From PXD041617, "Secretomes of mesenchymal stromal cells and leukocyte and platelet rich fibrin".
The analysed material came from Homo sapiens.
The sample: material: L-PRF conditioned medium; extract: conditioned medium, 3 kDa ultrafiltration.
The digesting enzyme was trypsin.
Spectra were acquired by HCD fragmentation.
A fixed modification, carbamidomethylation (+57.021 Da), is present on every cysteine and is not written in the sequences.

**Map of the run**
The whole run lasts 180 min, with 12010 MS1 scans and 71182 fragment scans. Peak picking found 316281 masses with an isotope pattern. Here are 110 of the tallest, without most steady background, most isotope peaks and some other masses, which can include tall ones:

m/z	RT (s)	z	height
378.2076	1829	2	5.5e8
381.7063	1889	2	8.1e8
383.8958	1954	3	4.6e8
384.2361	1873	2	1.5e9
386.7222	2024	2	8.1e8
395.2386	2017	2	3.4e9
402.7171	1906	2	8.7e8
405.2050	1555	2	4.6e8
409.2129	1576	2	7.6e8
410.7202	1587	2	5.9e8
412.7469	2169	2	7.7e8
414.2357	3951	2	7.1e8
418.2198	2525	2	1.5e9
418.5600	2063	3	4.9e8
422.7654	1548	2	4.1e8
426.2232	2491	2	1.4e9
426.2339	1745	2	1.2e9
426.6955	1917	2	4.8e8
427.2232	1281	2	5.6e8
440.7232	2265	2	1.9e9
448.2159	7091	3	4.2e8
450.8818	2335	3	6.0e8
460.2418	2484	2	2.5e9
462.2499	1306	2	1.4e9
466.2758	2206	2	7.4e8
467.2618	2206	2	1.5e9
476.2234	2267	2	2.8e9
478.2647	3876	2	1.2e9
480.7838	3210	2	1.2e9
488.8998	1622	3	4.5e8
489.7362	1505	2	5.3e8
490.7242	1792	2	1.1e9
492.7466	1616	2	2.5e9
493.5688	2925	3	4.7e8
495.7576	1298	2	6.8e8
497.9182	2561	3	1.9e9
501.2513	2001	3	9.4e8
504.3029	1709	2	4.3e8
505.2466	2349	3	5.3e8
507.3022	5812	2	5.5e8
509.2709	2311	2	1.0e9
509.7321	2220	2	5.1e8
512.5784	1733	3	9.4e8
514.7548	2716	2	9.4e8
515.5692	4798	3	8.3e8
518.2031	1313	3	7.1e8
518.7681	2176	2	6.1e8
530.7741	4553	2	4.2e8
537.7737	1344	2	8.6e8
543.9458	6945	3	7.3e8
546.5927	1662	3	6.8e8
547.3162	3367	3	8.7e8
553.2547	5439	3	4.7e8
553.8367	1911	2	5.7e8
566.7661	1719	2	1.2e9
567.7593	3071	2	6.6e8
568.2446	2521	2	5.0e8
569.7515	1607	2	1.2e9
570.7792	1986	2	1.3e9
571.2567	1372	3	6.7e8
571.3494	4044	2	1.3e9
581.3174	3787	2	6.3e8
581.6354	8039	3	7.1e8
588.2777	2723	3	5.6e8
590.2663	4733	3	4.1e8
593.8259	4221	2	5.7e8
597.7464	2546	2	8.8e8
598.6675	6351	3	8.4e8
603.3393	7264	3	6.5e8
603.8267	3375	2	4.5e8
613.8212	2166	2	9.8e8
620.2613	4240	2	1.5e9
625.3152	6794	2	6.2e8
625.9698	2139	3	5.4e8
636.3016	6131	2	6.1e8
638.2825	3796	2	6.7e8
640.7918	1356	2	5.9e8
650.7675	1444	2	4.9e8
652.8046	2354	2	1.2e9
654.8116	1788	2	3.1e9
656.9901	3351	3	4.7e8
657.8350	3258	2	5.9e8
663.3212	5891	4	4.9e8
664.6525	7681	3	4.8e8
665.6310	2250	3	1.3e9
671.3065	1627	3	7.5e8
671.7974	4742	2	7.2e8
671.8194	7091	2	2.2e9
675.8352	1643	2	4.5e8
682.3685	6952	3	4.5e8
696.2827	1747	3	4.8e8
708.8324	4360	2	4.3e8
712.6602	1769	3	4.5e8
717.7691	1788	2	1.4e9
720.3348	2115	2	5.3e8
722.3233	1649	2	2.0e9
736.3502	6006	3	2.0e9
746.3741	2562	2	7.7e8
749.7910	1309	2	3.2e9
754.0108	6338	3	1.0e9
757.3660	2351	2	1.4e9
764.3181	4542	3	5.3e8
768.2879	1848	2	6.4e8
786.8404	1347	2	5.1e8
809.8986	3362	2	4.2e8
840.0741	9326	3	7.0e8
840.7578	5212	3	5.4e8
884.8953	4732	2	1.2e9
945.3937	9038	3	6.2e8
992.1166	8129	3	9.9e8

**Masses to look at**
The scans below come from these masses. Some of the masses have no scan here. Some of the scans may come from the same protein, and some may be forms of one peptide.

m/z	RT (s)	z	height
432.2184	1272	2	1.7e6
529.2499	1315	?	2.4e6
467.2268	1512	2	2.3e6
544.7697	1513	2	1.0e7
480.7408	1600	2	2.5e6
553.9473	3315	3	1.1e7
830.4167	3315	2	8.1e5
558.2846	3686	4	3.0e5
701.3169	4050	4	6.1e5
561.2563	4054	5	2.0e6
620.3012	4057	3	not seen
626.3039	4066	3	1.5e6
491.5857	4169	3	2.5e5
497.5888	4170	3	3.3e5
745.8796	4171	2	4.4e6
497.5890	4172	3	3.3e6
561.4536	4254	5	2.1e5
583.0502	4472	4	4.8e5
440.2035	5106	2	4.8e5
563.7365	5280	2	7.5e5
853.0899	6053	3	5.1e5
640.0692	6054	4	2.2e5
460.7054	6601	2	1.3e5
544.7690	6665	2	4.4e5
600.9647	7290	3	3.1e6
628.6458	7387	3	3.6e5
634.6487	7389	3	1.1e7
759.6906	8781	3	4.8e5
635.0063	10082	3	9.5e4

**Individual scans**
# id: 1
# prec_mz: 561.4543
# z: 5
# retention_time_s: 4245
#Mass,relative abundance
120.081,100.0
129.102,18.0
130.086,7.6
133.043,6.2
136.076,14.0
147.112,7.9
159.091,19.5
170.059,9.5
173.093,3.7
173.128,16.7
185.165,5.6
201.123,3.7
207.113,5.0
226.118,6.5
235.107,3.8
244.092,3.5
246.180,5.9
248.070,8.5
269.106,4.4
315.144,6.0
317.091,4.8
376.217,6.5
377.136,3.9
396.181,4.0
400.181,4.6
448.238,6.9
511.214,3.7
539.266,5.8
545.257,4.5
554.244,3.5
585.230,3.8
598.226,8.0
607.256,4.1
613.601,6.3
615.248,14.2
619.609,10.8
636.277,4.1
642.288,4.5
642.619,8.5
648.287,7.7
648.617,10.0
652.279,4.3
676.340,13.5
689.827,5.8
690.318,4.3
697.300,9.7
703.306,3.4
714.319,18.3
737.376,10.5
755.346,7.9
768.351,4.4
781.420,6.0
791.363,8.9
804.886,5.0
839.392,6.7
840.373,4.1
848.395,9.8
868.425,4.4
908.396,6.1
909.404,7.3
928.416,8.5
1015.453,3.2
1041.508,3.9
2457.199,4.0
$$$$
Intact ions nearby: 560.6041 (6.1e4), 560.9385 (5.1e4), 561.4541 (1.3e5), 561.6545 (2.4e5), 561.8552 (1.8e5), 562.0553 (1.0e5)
Peptide candidates:
  WQEGNVFSCSVMHEALHN(deam)HYTQK, firm
Annotation: y1 (147.112); y3 (376.217); y5 (676.340); y5^3 (226.118); y6 (791.363); y7 (928.416); y8 (1041.508); y11^2 (689.827); y12^2 (755.346); y13^2 (804.886); y14^2 (848.395); y16^3 (648.287); y19^3 (768.351); b2 (315.144); b5 (615.248); b6 (714.319); y1-18 (129.102); y1-17 (130.086); y14-18^2 (839.392); b5-17 (598.226); int. FS-28 (207.113); int. FS (235.107); int. SC (248.070); int. MH (269.106); int. EGNV (400.181); imm. F (120.081); imm. C(cam) (133.043); imm. Y (136.076); imm. W (159.091); y16^3 M+1 (648.617)

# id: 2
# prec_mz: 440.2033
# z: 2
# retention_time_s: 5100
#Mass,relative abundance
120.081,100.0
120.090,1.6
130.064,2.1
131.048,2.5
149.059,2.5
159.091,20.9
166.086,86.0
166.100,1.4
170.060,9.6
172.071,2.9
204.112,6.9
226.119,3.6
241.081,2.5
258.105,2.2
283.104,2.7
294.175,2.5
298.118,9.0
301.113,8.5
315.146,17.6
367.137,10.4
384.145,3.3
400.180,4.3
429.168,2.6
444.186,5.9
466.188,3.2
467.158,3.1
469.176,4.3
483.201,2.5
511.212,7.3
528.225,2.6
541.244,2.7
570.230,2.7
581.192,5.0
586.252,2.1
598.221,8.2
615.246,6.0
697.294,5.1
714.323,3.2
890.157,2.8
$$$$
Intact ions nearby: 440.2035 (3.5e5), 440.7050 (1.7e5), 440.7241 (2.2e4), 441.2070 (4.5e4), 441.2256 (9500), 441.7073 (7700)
Against scan 1, this peptide measures about 1923.84 Da lighter. Shared peaks include scan 1's b2, b5 and b6.
Peptide candidates:
  WQEGNVF, good
Annotation: y1 (166.086); b2 (315.146); b3 (444.186); b5 (615.246); b6 (714.323); b2-17 (298.118); b4-18 (483.201); b5-17 (598.221); b6-17 (697.294); int. GN (172.071); int. EGN-18 (283.104); int. EGN (301.113); int. EGNV (400.180); imm. F (120.081); imm. W (159.091)

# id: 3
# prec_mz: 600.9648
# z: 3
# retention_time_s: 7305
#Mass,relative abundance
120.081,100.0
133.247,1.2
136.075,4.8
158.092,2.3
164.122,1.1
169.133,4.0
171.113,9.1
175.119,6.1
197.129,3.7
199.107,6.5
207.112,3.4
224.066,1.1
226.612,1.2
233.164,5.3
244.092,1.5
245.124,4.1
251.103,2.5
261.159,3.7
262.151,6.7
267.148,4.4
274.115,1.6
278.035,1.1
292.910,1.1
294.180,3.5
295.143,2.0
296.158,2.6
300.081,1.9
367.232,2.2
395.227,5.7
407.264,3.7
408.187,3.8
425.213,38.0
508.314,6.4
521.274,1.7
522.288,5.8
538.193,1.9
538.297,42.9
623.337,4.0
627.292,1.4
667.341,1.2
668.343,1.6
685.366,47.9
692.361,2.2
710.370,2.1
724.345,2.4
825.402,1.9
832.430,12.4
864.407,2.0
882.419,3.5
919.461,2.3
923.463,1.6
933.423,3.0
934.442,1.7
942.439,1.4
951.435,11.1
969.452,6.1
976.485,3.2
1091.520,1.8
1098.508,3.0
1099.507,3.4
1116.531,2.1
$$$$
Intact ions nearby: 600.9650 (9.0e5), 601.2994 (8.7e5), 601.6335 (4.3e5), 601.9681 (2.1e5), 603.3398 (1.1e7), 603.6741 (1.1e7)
Peptide candidates:
  TPPVLDSDGSFFLYSR, firm
Annotation: y1 (175.119); y2 (262.151); y3 (425.213); y4 (538.297); y5 (685.366); y6 (832.430); y7 (919.461); y8 (976.485); y9 (1091.520); b2 (199.107); b3 (296.158); b4 (395.227); b5 (508.314); b6 (623.337); b7 (710.370); b8 (825.402); b9 (882.419); b10 (969.452); b11 (1116.531); y1-17 (158.092); y2-17 (245.124); y3-17 (408.187); y4-17 (521.274); y5-17 (668.343); b7-18 (692.361); b9-18 (864.407); b10-18 (951.435); b11-18 (1098.508); a2 (171.113); a4 (367.232); int. PV-28 (169.133); int. PV (197.129); int. FL-28 (233.164); int. YS (251.103); int. FL (261.159); int. FF-28 (267.148); int. PPV (294.180); int. FF (295.143); int. PPVL (407.264); int. PPVLD (522.288); imm. F (120.081); imm. Y (136.075); b11-18 M+1 (1099.507)

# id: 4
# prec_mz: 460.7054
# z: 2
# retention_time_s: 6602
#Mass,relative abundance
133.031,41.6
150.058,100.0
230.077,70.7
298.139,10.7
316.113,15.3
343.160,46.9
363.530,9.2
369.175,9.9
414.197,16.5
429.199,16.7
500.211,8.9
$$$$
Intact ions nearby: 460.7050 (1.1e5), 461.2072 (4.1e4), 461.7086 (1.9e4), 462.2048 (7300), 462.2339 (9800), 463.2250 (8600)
Peptide candidates:
  DNLAEDIM, firm
Annotation: y1 (150.058); b2 (230.077); b3 (343.160); b4 (414.197); int. AED (316.113); int. LAED (429.199)

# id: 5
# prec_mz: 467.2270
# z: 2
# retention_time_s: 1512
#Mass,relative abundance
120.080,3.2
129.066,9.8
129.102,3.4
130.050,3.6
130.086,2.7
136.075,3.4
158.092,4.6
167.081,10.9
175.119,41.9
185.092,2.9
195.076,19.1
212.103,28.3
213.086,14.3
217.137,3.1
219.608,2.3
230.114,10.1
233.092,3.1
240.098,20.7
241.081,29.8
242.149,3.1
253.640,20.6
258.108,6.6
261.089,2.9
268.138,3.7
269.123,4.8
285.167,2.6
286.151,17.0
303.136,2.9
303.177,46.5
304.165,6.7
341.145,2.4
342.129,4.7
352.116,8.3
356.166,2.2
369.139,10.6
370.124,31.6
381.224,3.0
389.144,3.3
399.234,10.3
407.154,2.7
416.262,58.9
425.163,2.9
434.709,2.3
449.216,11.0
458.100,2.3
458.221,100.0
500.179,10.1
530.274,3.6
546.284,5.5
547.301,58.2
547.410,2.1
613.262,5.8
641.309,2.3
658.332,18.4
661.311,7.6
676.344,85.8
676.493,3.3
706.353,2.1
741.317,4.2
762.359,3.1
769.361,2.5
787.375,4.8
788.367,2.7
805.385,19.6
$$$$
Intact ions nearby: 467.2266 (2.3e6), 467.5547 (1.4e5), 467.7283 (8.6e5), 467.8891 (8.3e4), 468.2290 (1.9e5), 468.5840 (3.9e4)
Peptide candidates:
  QEEMLQR, firm
Annotation: y1 (175.119); y2 (303.177); y3 (416.262); y4 (547.301); y5 (676.344); y6 (805.385); b2 (258.108); y1-17 (158.092); y2-18 (285.167); y2-17 (286.151); y3-17 (399.234); y4-17 (530.274); y5-18 (658.332); y6-18 (787.375); y6-17 (788.367); b2-18 (240.098); b2-17 (241.081); b3-18 (369.139); b3-17 (370.124); b4-18 (500.179); b5-18 (613.262); b6-18 (741.317); a2 (230.114); parent-18^2 (458.221); int. LQ (242.149); int. EM (261.089)

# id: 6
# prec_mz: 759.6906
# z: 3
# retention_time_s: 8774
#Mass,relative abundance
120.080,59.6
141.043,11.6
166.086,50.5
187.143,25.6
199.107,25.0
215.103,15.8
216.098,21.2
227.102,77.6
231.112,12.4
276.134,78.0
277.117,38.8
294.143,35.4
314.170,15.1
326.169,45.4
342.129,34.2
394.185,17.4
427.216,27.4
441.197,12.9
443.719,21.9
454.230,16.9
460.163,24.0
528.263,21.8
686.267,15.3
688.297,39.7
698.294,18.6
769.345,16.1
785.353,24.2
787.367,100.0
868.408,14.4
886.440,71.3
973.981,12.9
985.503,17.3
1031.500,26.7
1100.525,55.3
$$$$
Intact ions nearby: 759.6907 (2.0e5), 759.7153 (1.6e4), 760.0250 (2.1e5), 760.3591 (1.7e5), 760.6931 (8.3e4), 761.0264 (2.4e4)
Peptide candidates:
  TPEVTCVVVDVSQEDPEVQF, firm
Annotation: y1 (166.086); y2 (294.143); b2 (199.107); b4 (427.216); b5 (528.263); b6 (688.297); b7 (787.367); b8 (886.440); b9 (985.503); b10 (1100.525); y2-18 (276.134); y2-17 (277.117); b7-18 (769.345); b8-18 (868.408); int. VD (215.103); int. SQ (216.098); int. PE (227.102); int. VVD (314.170); int. PEV (326.169); int. EDP (342.129); int. DPEV (441.197); int. PEVQ (454.230); int. SQED (460.163); imm. F (120.080)

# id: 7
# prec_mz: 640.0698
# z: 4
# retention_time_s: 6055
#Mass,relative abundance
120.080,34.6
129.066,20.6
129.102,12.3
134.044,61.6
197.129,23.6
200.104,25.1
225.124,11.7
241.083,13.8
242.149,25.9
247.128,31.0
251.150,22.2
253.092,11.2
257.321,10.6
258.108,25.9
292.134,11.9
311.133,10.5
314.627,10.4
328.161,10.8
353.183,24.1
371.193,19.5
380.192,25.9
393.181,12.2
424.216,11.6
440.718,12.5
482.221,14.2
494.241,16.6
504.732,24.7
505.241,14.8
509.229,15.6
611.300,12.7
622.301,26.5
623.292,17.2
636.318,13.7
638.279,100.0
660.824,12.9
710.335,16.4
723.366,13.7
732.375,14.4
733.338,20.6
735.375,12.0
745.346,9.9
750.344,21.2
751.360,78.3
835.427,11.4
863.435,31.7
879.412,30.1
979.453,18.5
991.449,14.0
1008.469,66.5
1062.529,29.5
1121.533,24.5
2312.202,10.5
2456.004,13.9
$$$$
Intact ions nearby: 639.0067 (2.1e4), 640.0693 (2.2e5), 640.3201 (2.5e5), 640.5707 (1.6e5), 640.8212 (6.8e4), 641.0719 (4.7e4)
Peptide candidates:
  LHEEEIQELQAQIQEQHVQID, firm
Annotation: y1 (134.044); y2 (247.128); b2 (251.150); b3 (380.192); b4 (509.229); b5 (638.279); b6 (751.360); b7 (879.412); b8 (1008.469); b8^2 (504.732); b9 (1121.533); b11^2 (660.824); y8-17 (979.453); y12-17^2 (710.335); b6-18 (733.338); b8-17 (991.449); a6 (723.366); int. QA (200.104); int. IQ (242.149); int. QE (258.108); int. QAQ (328.161); int. EIQ-18 (353.183); int. EIQ (371.193)

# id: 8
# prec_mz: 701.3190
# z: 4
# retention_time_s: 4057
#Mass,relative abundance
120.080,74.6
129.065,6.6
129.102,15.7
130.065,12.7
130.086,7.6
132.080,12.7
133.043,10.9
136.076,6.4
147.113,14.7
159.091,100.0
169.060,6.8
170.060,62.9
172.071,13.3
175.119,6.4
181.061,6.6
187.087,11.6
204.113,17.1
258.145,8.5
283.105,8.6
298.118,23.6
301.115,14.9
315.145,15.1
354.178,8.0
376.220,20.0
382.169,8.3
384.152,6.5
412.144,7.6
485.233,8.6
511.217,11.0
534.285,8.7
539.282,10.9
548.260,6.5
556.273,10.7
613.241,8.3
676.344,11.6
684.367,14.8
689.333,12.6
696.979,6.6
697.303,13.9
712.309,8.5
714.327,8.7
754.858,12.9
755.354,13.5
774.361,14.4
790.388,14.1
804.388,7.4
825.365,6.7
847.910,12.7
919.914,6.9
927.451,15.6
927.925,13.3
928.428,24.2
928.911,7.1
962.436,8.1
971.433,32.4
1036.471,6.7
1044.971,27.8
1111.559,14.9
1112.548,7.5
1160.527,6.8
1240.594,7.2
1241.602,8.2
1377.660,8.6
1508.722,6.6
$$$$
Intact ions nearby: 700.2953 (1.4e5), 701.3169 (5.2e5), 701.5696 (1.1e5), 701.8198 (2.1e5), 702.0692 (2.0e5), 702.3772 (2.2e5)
Compared with scan 1, the neutral mass is about 0.99 Da lighter. Recurring here: scan 1's b2, b6, y1, y3 and y5. Shifted by that mass, divided by the ion's charge: scan 1's y6 to 790.388, y11^2 to 689.333, y12^2 to 754.858, y13^2 to 804.388, y14^2 to 847.910.
Peptide candidates:
  WQEGNVFSCSVMHEALHNHYTQK, firm
Annotation: y1 (147.113); y3 (376.220); y4 (539.282); y5 (676.344); y6 (790.388); y7 (927.451); y9 (1111.559); y10 (1240.594); y11 (1377.660); y11^2 (689.333); y12 (1508.722); y12^2 (754.858); y13^2 (804.388); y14^2 (847.910); y15^2 (927.925); y16^2 (971.433); y17^2 (1044.971); y17^3 (696.979); b2 (315.145); b6 (714.327); y1-18 (129.102); y1-17 (130.086); y2-17 (258.145); y16-18^2 (962.436); y17-17^2 (1036.471); b2-17 (298.118); b6-17 (697.303); int. GN (172.071); int. EGN-18 (283.105); int. EGN (301.115); imm. F (120.080); imm. C(cam) (133.043); imm. Y (136.076); imm. W (159.091); y12^2 M+1 (755.354); y15^2 M+1 (928.428); y10 M+1 (1241.602)

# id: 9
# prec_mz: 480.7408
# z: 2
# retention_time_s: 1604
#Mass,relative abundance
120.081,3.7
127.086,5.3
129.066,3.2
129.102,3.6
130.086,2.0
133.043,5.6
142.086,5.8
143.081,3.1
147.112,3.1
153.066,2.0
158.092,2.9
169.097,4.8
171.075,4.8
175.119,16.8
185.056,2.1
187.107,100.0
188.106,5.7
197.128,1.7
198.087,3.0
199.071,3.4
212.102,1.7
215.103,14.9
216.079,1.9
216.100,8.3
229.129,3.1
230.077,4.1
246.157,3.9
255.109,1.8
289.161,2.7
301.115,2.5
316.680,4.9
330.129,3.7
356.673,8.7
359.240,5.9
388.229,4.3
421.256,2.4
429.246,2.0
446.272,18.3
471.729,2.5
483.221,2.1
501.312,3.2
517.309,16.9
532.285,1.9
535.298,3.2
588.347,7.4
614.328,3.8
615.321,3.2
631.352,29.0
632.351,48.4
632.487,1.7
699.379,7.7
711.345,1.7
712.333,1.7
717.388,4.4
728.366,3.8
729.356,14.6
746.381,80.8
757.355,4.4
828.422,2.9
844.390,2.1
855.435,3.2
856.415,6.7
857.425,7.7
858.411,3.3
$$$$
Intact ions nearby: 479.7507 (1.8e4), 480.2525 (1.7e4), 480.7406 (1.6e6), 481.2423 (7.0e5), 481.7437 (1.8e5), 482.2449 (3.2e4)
Peptide candidates:
  DVDNASLAR, firm
Annotation: y1 (175.119); y2 (246.157); y3 (359.240); y4 (446.272); y5 (517.309); y6 (631.352); y7 (746.381); b2 (215.103); b3 (330.129); y1-17 (158.092); y2-17 (229.129); y4-17 (429.246); y6-17 (614.328); y7-18 (728.366); y7-17 (729.356); y8-17 (828.422); a2 (187.107); int. DN (230.077); int. DNA (301.115)

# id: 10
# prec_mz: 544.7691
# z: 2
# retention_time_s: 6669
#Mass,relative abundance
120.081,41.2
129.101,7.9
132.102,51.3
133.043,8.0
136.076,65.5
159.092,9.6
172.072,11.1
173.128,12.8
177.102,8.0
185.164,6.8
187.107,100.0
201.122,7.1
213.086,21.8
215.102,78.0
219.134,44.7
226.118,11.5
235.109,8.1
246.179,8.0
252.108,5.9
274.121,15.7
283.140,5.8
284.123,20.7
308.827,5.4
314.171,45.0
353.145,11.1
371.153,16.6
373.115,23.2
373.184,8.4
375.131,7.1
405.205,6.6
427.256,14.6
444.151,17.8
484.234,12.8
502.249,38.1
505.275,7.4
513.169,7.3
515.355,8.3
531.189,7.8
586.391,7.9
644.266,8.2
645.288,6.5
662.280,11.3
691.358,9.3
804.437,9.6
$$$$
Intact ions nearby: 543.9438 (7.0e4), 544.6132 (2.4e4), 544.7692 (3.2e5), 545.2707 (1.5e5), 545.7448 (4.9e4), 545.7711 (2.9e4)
Peptide candidates:
  DVVICPDASL, firm
Annotation: y1 (132.102); y2 (219.134); y5 (502.249); y6 (662.280); b2 (215.102); b3 (314.171); b4 (427.256); y2-18 (201.122); y6-18 (644.266); a2 (187.107); int. PD (213.086); int. IC (274.121); int. PDA (284.123); int. PDAS (371.153); int. CPD (373.115); int. CPDA (444.151); imm. C(cam) (133.043)

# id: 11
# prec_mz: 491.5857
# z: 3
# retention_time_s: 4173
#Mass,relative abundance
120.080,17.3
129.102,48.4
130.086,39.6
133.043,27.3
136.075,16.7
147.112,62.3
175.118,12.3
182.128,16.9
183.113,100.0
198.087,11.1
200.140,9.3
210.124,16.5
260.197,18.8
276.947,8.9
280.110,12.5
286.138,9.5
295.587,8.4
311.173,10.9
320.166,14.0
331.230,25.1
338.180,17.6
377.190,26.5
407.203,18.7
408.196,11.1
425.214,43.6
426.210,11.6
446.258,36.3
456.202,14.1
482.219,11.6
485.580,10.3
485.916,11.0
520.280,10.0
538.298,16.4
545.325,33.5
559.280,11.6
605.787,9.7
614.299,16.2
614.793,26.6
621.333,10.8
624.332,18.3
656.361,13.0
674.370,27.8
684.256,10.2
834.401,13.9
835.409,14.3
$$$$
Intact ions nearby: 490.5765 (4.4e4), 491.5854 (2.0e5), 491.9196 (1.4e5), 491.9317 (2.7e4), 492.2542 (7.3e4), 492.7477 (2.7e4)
Peptide candidates:
  QVQS(-h2o)LTCEVDALK, fair
  QVQSLT(-h2o)CEVDALK, speculative
Annotation (top candidate): y1 (147.112); y2 (260.197); y3 (331.230); y4 (446.258); y5 (545.325); y6 (674.370); y7 (834.401); y10^2 (559.280); b4 (425.214); b5 (538.298); y1-18 (129.102); y1-17 (130.086); y6-18 (656.361); y11-18^2 (614.299); y11-17^2 (614.793); b2-18 (210.124); b3-18 (338.180); b4-18 (407.203); b6-18 (621.333); a2 (200.140); parent-18^3 (485.580); int. S(-h2o)L (183.113); int. QS(-h2o) (198.087); int. VDA (286.138); int. QS(-h2o)L (311.173); imm. C(cam) (133.043); parent-18^3 M+1 (485.916); y7 M+1 (835.409)

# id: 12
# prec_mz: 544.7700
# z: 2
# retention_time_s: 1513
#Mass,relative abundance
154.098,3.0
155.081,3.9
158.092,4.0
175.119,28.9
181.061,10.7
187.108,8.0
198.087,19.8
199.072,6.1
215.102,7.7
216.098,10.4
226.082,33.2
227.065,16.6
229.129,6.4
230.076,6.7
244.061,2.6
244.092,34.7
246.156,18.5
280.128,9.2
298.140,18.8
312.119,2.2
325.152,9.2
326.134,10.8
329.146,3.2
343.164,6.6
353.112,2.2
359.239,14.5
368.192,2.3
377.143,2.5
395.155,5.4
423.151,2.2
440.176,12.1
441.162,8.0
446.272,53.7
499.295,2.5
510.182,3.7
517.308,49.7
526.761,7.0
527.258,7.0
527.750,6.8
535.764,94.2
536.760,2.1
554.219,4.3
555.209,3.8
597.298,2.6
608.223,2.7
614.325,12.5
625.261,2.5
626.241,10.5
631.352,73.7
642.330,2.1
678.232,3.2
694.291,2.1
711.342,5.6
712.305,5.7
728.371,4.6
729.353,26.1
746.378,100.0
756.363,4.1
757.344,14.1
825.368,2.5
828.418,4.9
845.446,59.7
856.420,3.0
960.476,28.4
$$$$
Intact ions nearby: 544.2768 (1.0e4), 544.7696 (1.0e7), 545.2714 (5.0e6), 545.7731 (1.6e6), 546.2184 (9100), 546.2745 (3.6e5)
Relative to scan 9, this peptide measures about 128.06 Da heavier. Recurring here: scan 9's y1, y2, y3, y4, y5, y6 and y7. Shifted by that mass: scan 9's b2 to 343.164 (b3 here).
Peptide candidates:
  QDVDNASLAR, firm
Annotation: y1 (175.119); y2 (246.156); y3 (359.239); y4 (446.272); y5 (517.308); y6 (631.352); y7 (746.378); y8 (845.446); y9 (960.476); b2 (244.092); b3 (343.164); y1-17 (158.092); y2-17 (229.129); y5-18 (499.295); y6-17 (614.325); y7-18 (728.371); y7-17 (729.353); y8-17 (828.418); b2-18 (226.082); b2-17 (227.065); b3-18 (325.152); b3-17 (326.134); b4-18 (440.176); b4-17 (441.162); b5-18 (554.219); b5-17 (555.209); b6-18 (625.261); b6-17 (626.241); b8-18 (825.368); a2 (216.098); parent-18^2 (535.764); int. DV-28 (187.108); int. DV (215.102); int. DN (230.076); int. VDN (329.146)

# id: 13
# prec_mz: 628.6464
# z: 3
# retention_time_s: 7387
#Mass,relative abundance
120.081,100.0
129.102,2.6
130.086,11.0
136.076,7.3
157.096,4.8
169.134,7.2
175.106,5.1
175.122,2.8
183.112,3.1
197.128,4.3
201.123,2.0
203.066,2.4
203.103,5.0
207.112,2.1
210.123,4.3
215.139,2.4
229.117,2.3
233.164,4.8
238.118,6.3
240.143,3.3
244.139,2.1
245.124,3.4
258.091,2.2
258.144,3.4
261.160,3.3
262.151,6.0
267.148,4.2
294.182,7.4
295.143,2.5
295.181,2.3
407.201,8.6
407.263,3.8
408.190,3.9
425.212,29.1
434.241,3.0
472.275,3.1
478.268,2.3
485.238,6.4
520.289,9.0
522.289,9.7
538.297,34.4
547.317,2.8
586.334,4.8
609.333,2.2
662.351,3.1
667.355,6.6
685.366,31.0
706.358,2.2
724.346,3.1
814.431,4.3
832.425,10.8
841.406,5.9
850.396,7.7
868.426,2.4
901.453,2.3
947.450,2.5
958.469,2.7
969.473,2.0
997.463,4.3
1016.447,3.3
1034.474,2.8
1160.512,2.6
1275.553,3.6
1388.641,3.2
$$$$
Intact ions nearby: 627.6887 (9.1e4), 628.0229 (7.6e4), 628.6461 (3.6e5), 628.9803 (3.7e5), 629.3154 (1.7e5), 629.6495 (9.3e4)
Relative to scan 3, the neutral mass is about 83.04 Da heavier. Shared peaks include scan 3's y1, y2, y3, y4, y5 and y6.
Peptide candidates:
  TTPPVLDSDGS(-h2o)FFLYSR, fair
  TTPPVLD(-h2o)SDGSFFLYSR, speculative
  TTPPVLDSD(-h2o)GSFFLYSR, speculative
Annotation (top candidate): y1 (175.122); y2 (262.151); y3 (425.212); y4 (538.297); y5 (685.366); y6 (832.425); y7 (901.453); y8 (958.469); y11 (1275.553); y12 (1388.641); y15^2 (841.406); b2 (203.103); y2-18 (244.139); y2-17 (245.124); y3-18 (407.201); y3-17 (408.190); y4-18 (520.289); y5-18 (667.355); y6-18 (814.431); b5-18 (478.268); b11-18 (1034.474); a2 (175.106); int. PV-28 (169.134); int. PV (197.128); int. LD-28 (201.123); int. DS (203.066); int. LD (229.117); int. FL-28 (233.164); int. FL (261.160); int. FF-28 (267.148); int. PPV (294.182); int. FF (295.143); int. PPVL (407.263); int. PPVLD (522.289); imm. F (120.081); imm. Y (136.076)

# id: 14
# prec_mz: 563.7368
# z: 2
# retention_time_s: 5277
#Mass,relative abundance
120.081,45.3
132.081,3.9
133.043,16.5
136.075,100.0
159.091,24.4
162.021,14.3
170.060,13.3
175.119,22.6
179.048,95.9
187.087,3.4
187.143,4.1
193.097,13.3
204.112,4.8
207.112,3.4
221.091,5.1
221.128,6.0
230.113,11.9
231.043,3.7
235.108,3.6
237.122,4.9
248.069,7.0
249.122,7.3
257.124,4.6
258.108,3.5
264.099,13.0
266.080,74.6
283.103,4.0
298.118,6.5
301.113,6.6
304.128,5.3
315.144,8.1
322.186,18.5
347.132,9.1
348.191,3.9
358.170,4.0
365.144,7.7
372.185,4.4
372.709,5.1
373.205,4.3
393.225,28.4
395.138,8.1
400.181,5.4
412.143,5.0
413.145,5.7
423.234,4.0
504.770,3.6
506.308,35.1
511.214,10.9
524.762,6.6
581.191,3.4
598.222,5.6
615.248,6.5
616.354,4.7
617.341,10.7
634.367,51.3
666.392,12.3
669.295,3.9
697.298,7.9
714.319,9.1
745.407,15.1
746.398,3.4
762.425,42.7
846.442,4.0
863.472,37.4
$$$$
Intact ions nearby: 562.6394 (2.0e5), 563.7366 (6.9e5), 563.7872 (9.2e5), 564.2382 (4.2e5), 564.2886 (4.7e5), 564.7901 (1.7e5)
Compared with scan 2, this peptide measures about 247.07 Da heavier. The peaks in common include that scan's b2, b5 and b6. Shifted by that mass: scan 2's y1 to 413.145 (y3 here).
Peptide candidates:
  WQEGNVFSC, firm
Annotation: y1 (179.048); y2 (266.080); y3 (413.145); b2 (315.144); b5 (615.248); b6 (714.319); y2-18 (248.069); y3-18 (395.138); b2-17 (298.118); b5-17 (598.222); b6-17 (697.298); int. EGN-18 (283.103); int. EGN (301.113); int. EGNV (400.181); imm. F (120.081); imm. C(cam) (133.043); imm. W (159.091)

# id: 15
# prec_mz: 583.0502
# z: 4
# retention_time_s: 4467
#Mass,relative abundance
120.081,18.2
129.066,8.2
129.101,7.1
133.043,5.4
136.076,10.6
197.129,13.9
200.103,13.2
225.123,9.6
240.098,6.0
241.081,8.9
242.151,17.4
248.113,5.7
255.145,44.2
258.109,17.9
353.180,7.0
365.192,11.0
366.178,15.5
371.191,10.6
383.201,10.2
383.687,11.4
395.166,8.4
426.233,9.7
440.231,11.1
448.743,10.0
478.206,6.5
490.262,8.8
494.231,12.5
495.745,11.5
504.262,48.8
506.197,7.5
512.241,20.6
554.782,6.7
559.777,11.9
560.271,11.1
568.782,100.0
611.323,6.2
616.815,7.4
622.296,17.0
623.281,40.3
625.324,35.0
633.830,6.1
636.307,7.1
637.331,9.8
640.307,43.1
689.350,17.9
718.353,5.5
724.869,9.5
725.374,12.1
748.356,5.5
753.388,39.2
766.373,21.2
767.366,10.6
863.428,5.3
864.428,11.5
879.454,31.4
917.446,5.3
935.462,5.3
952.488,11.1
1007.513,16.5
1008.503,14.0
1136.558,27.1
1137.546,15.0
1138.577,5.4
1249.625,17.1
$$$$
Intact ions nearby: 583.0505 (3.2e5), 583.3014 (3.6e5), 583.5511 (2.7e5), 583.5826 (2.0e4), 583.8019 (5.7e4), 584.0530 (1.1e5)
Peptide candidates:
  KLHEEEIQELQAQIQEQHV, firm
Annotation: y2 (255.145); y3 (383.201); y4 (512.241); y5 (640.307); y6 (753.388); y8 (952.488); b5 (637.331); b6 (766.373); b6^2 (383.687); b7 (879.454); b7^2 (440.231); b8 (1007.513); b8^2 (504.262); b9 (1136.558); b9^2 (568.782); b10 (1249.625); b10^2 (625.324); b11^2 (689.350); b12^2 (724.869); y3-18 (365.192); y3-17 (366.178); y4-18 (494.231); y4-17^2 (248.113); y5-18 (622.296); y5-17 (623.281); y7-18 (863.428); y7-17 (864.428); y8-17 (935.462); b6-18 (748.356); b8-17^2 (495.745); b9-18^2 (559.777); b9-17^2 (560.271); b10-17^2 (616.815); int. QA (200.103); int. QE-18 (240.098); int. IQ (242.151); int. QE (258.109); int. EIQ-18 (353.180); int. EIQ (371.191); int. EQH (395.166); b12^2 M+1 (725.374)

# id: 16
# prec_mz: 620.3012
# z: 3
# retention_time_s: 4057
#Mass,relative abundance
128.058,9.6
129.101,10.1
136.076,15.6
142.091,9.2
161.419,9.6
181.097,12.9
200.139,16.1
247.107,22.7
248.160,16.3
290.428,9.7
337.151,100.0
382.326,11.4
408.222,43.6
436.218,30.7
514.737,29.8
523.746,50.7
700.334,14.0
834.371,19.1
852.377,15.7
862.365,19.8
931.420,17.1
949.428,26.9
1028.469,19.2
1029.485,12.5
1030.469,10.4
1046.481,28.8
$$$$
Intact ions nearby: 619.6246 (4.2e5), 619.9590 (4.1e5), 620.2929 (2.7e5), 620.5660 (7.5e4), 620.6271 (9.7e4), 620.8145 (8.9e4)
Peptide candidates:
  (pyro)-EPQVYTLPPSQEEMTK, tentative
Annotation: y2 (248.160); y7 (852.377); y8 (949.428); y9 (1046.481); y9^2 (523.746); b3 (337.151); b4 (436.218); b6 (700.334); y1-18 (129.101); y7-18 (834.371); y8-18 (931.420); y9-18 (1028.469); y9-18^2 (514.737); a2 (181.097); a4 (408.222); imm. Y (136.076)

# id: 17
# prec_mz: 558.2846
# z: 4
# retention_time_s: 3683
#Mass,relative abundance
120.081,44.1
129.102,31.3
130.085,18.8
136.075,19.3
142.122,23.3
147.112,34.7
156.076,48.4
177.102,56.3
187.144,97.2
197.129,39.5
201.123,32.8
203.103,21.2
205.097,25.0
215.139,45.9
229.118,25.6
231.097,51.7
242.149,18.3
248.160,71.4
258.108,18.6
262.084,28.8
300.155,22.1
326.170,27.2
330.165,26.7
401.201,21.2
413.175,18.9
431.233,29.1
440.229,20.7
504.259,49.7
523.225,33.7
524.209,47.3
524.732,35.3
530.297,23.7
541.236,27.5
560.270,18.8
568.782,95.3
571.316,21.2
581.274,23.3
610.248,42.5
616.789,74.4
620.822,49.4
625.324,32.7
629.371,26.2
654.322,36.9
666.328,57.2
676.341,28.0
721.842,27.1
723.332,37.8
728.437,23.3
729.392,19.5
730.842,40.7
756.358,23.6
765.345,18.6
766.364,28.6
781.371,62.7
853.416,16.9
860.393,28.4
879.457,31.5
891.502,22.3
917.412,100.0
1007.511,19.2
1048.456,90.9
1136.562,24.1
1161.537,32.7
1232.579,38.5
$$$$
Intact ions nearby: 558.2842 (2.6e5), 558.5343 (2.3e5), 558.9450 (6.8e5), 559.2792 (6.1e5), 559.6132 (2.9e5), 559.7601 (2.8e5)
Relative to scan 15, this peptide measures about 99.06 Da lighter. The peaks in common include that scan's b6, b7, b7^2, b8, b8^2, b9, b9^2 and b10^2. Shifted by that mass: that scan's y4 to 413.175 (y3 here), y5 to 541.236 (y4 here), y6 to 654.322 (y5 here), y8 to 853.416 (y7 here).
Peptide candidates:
  KLHEEEIQELQAQIQEQH, firm
Annotation: y1 (156.076); y3 (413.175); y4 (541.236); y5 (654.322); y7 (853.416); y11^2 (676.341); b6 (766.364); b7 (879.457); b7^2 (440.229); b8 (1007.511); b8^2 (504.259); b9 (1136.562); b9^2 (568.782); b10^2 (625.324); y4-18 (523.225); y4-17 (524.209); y6-17 (765.345); b7-18^2 (431.233); b9-17^2 (560.270)

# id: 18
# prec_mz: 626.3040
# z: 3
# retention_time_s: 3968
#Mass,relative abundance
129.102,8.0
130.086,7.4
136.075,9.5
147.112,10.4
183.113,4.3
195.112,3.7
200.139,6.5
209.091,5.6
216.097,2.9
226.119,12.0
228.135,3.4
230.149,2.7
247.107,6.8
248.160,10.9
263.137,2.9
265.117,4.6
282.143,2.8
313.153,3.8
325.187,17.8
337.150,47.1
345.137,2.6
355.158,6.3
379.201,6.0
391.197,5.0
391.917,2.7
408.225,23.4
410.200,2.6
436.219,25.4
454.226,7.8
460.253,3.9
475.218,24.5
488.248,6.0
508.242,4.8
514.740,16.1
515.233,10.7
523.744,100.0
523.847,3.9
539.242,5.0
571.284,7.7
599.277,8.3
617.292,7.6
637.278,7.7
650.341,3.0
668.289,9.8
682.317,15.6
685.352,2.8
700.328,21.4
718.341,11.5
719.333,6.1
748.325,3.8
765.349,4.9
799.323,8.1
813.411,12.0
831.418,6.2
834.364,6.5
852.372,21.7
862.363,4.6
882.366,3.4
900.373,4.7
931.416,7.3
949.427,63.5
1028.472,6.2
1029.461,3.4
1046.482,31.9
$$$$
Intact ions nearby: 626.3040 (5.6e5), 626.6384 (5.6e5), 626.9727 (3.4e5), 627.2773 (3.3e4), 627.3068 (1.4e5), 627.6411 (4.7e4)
Peptide candidates:
  EPQVYTLPPSQEEMTK, firm
Annotation: y1 (147.112); y2 (248.160); y3 (379.201); y4 (508.242); y5 (637.278); y6 (765.349); y7 (852.372); y8 (949.427); y8^2 (475.218); y9 (1046.482); y9^2 (523.744); b3 (355.158); b4 (454.226); b5 (617.292); b6 (718.341); b7 (831.418); y1-18 (129.102); y1-17 (130.086); y2-18 (230.149); y6-17 (748.325); y7-18 (834.364); y8-18 (931.416); y9-18 (1028.472); y9-17 (1029.461); y9-18^2 (514.740); y9-17^2 (515.233); y10-18^2 (571.284); b2-18 (209.091); b3-18 (337.150); b4-18 (436.219); b5-18 (599.277); b6-18 (700.328); b7-18 (813.411); int. PP (195.112); int. QV-28 (200.139); int. SQ (216.097); int. PQ (226.119); int. QV (228.135); int. YT-18 (247.107); int. VY (263.137); int. YT (265.117); int. PPS (282.143); int. PQV (325.187); int. SQE (345.137); int. QVY (391.197); int. PPSQ (410.200); int. PQVY (488.248); int. PPSQE (539.242); int. PPSQEE (668.289); imm. Y (136.075)

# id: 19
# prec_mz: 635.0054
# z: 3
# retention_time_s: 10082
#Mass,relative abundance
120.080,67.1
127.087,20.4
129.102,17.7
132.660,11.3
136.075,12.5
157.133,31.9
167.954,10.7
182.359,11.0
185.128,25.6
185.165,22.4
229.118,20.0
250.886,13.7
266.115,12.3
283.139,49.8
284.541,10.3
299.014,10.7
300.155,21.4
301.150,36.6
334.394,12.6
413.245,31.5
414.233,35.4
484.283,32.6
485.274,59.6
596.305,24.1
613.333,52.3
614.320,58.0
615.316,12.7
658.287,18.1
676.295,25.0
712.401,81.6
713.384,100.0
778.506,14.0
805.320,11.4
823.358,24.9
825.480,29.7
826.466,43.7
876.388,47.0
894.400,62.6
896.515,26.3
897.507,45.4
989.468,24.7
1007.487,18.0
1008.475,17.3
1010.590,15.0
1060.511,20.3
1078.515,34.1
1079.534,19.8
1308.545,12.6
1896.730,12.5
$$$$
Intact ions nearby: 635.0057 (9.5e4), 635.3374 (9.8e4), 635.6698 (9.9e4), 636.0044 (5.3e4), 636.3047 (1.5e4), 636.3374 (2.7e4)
Peptide candidates: no peptide assigned

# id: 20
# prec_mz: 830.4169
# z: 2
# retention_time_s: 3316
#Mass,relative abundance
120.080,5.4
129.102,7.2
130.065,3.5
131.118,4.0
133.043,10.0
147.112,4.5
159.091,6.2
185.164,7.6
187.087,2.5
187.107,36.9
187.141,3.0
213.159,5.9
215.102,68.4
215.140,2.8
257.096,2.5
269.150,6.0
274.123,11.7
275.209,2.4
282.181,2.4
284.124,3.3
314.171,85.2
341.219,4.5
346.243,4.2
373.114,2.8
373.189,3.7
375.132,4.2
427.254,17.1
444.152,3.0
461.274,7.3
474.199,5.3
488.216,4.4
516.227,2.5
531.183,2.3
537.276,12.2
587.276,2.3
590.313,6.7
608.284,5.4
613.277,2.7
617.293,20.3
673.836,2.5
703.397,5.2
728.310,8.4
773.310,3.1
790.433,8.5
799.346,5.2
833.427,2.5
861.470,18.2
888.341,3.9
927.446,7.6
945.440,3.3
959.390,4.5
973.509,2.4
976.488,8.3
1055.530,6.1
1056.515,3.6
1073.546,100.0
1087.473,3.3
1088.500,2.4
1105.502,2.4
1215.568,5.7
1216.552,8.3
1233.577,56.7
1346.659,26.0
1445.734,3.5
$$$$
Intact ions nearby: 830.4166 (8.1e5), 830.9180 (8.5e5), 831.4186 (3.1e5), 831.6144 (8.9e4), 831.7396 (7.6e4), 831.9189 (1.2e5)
Relative to scan 10, this peptide measures about 571.30 Da heavier. Recurring here: scan 10's b2, b3 and b4. Moved by the same mass: scan 10's y1 to 703.397 (y6 here), y2 to 790.433 (y7 here), y5 to 1073.546 (y10 here), y6 to 1233.577 (y11 here).
Peptide candidates:
  DVVICPDASLEDAKK, firm
Annotation: y1 (147.112); y2 (275.209); y3 (346.243); y4 (461.274); y5 (590.313); y6 (703.397); y7 (790.433); y8 (861.470); y9 (976.488); y10 (1073.546); y10^2 (537.276); y11 (1233.577); y11^2 (617.293); y12 (1346.659); y12^2 (673.836); y13 (1445.734); b2 (215.102); b3 (314.171); b4 (427.254); y1-18 (129.102); y10-18 (1055.530); y10-17 (1056.515); y11-18 (1215.568); y11-17 (1216.552); y11-18^2 (608.284); a2 (187.107); int. VI-28 (185.164); int. VI (213.159); int. IC (274.123); int. PDA (284.124); int. CPD (373.114); int. VIC (373.189); int. CPDA (444.152); imm. C(cam) (133.043)

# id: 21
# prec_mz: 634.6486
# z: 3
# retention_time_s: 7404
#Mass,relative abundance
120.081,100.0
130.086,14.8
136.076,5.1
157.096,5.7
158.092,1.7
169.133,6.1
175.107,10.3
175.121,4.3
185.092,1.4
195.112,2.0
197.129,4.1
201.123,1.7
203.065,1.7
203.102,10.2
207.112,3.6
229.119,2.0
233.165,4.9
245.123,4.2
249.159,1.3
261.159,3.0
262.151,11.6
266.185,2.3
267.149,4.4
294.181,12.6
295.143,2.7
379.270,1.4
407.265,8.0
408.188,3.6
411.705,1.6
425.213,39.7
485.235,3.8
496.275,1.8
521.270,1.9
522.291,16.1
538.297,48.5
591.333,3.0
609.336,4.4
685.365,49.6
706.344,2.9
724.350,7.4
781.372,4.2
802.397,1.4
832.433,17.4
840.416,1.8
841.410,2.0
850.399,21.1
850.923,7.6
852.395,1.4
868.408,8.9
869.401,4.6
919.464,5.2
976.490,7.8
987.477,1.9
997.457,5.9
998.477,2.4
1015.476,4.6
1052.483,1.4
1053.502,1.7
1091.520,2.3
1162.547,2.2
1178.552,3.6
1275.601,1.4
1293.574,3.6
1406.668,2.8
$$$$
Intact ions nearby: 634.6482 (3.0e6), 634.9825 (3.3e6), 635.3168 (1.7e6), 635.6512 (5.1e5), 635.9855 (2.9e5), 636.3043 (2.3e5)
Compared with scan 3, the neutral mass is about 101.05 Da heavier. Shared peaks include scan 3's y2, y3, y4, y5, y6, y7, y8 and y9. Shifted by that mass: that scan's b4 to 496.275 (b5 here).
Peptide candidates:
  TTPPVLDSDGSFFLYSR, firm
Annotation: y1 (175.121); y2 (262.151); y3 (425.213); y4 (538.297); y5 (685.365); y6 (832.433); y7 (919.464); y8 (976.490); y9 (1091.520); y10 (1178.552); y11 (1293.574); y12 (1406.668); b2 (203.102); b5 (496.275); y1-17 (158.092); y2-17 (245.123); y3-17 (408.188); y4-17 (521.270); y15-18^2 (841.410); b2-18 (185.092); b11-18 (1052.483); a2 (175.107); int. PV-28 (169.133); int. PP (195.112); int. PV (197.129); int. LD-28 (201.123); int. DS (203.065); int. LD (229.119); int. FL-28 (233.165); int. FL (261.159); int. FF-28 (267.149); int. PPV (294.181); int. FF (295.143); int. PPVL (407.265); int. PPVLD (522.291); imm. F (120.081); imm. Y (136.076)

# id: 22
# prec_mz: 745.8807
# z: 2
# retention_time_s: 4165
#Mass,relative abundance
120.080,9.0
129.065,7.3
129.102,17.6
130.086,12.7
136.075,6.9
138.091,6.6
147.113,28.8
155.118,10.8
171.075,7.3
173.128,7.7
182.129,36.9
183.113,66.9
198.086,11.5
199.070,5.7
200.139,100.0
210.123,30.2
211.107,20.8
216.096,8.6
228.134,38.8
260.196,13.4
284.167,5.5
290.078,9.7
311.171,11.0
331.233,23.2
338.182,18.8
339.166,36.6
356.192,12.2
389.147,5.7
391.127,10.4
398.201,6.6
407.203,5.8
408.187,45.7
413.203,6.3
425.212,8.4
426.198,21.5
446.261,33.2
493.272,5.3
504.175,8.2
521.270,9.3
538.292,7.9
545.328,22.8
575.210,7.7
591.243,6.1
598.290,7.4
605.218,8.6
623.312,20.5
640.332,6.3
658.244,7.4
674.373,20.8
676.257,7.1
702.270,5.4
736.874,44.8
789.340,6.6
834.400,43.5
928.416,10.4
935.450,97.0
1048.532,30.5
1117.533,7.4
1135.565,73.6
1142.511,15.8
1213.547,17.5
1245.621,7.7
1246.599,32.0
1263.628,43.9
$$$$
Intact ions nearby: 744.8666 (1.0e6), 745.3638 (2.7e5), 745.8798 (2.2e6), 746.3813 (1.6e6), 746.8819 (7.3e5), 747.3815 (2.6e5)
Peptide candidates:
  QVQSLTCEVDALK, firm
Annotation: y1 (147.113); y2 (260.196); y3 (331.233); y4 (446.261); y5 (545.328); y6 (674.373); y7 (834.400); y8 (935.450); y9 (1048.532); y10 (1135.565); y11 (1263.628); b2 (228.134); b3 (356.192); y1-18 (129.102); y1-17 (130.086); y11-18 (1245.621); y11-17 (1246.599); y11-18^2 (623.312); b2-18 (210.123); b2-17 (211.107); b3-18 (338.182); b3-17 (339.166); b4-18 (425.212); b4-17 (426.198); b5-18 (538.292); b6-17 (640.332); b8-18 (928.416); b10-18 (1142.511); b11-18 (1213.547); a2 (200.139); parent-18^2 (736.874); int. QS-18 (198.086); int. QS (216.096); int. CE (290.078); int. CEV (389.147); int. TCE (391.127); int. CEVD (504.175)

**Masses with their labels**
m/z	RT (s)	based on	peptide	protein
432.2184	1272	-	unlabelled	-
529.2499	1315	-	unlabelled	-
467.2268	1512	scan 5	QEEMLQR	VIM (or a close relative)
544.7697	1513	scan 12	QDVDNASLAR	VIM
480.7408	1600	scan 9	DVDNASLAR	VIM
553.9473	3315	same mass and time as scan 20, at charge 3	DVVICPDASLEDAKK	PARK7
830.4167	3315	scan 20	DVVICPDASLEDAKK	PARK7
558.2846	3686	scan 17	KLHEEEIQELQAQIQEQH	VIM
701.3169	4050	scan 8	WQEGNVFSCSVMHEALHNHYTQK	IGHG4
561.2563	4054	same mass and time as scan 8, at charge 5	WQEGNVFSCSVMHEALHNHYTQK	IGHG4
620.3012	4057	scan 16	(pyro)-EPQVYTLPPSQEEMTK (only a guess)	IGHG4, if the peptide is right
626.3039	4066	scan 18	EPQVYTLPPSQEEMTK	IGHG4
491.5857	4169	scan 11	QVQS(-h2o)LTCEVDALK (site uncertain)	VIM
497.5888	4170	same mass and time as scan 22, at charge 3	QVQSLTCEVDALK	VIM
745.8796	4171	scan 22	QVQSLTCEVDALK	VIM
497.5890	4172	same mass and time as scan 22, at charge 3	QVQSLTCEVDALK	VIM
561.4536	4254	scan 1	WQEGNVFSCSVMHEALHN(deam)HYTQK	IGHG4
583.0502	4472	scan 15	KLHEEEIQELQAQIQEQHV	VIM
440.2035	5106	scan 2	WQEGNVF	IGHG4
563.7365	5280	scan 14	WQEGNVFSC	IGHG4
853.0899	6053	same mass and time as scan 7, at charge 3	LHEEEIQELQAQIQEQHVQID	VIM
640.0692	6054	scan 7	LHEEEIQELQAQIQEQHVQID	VIM
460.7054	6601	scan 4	DNLAEDIM	VIM
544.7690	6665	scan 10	DVVICPDASL	PARK7
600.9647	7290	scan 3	TPPVLDSDGSFFLYSR	IGHG4
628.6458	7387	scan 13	TTPPVLDSDGS(-h2o)FFLYSR (site uncertain)	IGHG4
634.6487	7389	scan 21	TTPPVLDSDGSFFLYSR	IGHG4
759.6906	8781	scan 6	TPEVTCVVVDVSQEDPEVQF	IGHG4
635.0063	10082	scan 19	unlabelled	-

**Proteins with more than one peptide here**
- Scans 1, 2, 3, 6, 8, 13, 14, 18 and 21: 7 peptides of Immunoglobulin heavy constant gamma 4 (IGHG4, P01861). These scans cover residues 136-155, 225-240, 273-289 and 297-319 of its 396 residues. Scan 16 may belong here too.
- Scans 4, 5, 7, 9, 11, 12, 15, 17 and 22: 8 peptides of Vimentin (VIM, P08670). These scans cover residues 176-183, 190-196, 208-217, 236-257 and 322-334 of its 466 residues. 1 of the peptides could also come from a close relative.
- Scans 10 and 20: 2 peptides of Parkinson disease protein 7 (PARK7, Q99497). These scans cover residues 49-63 of its 189 residues.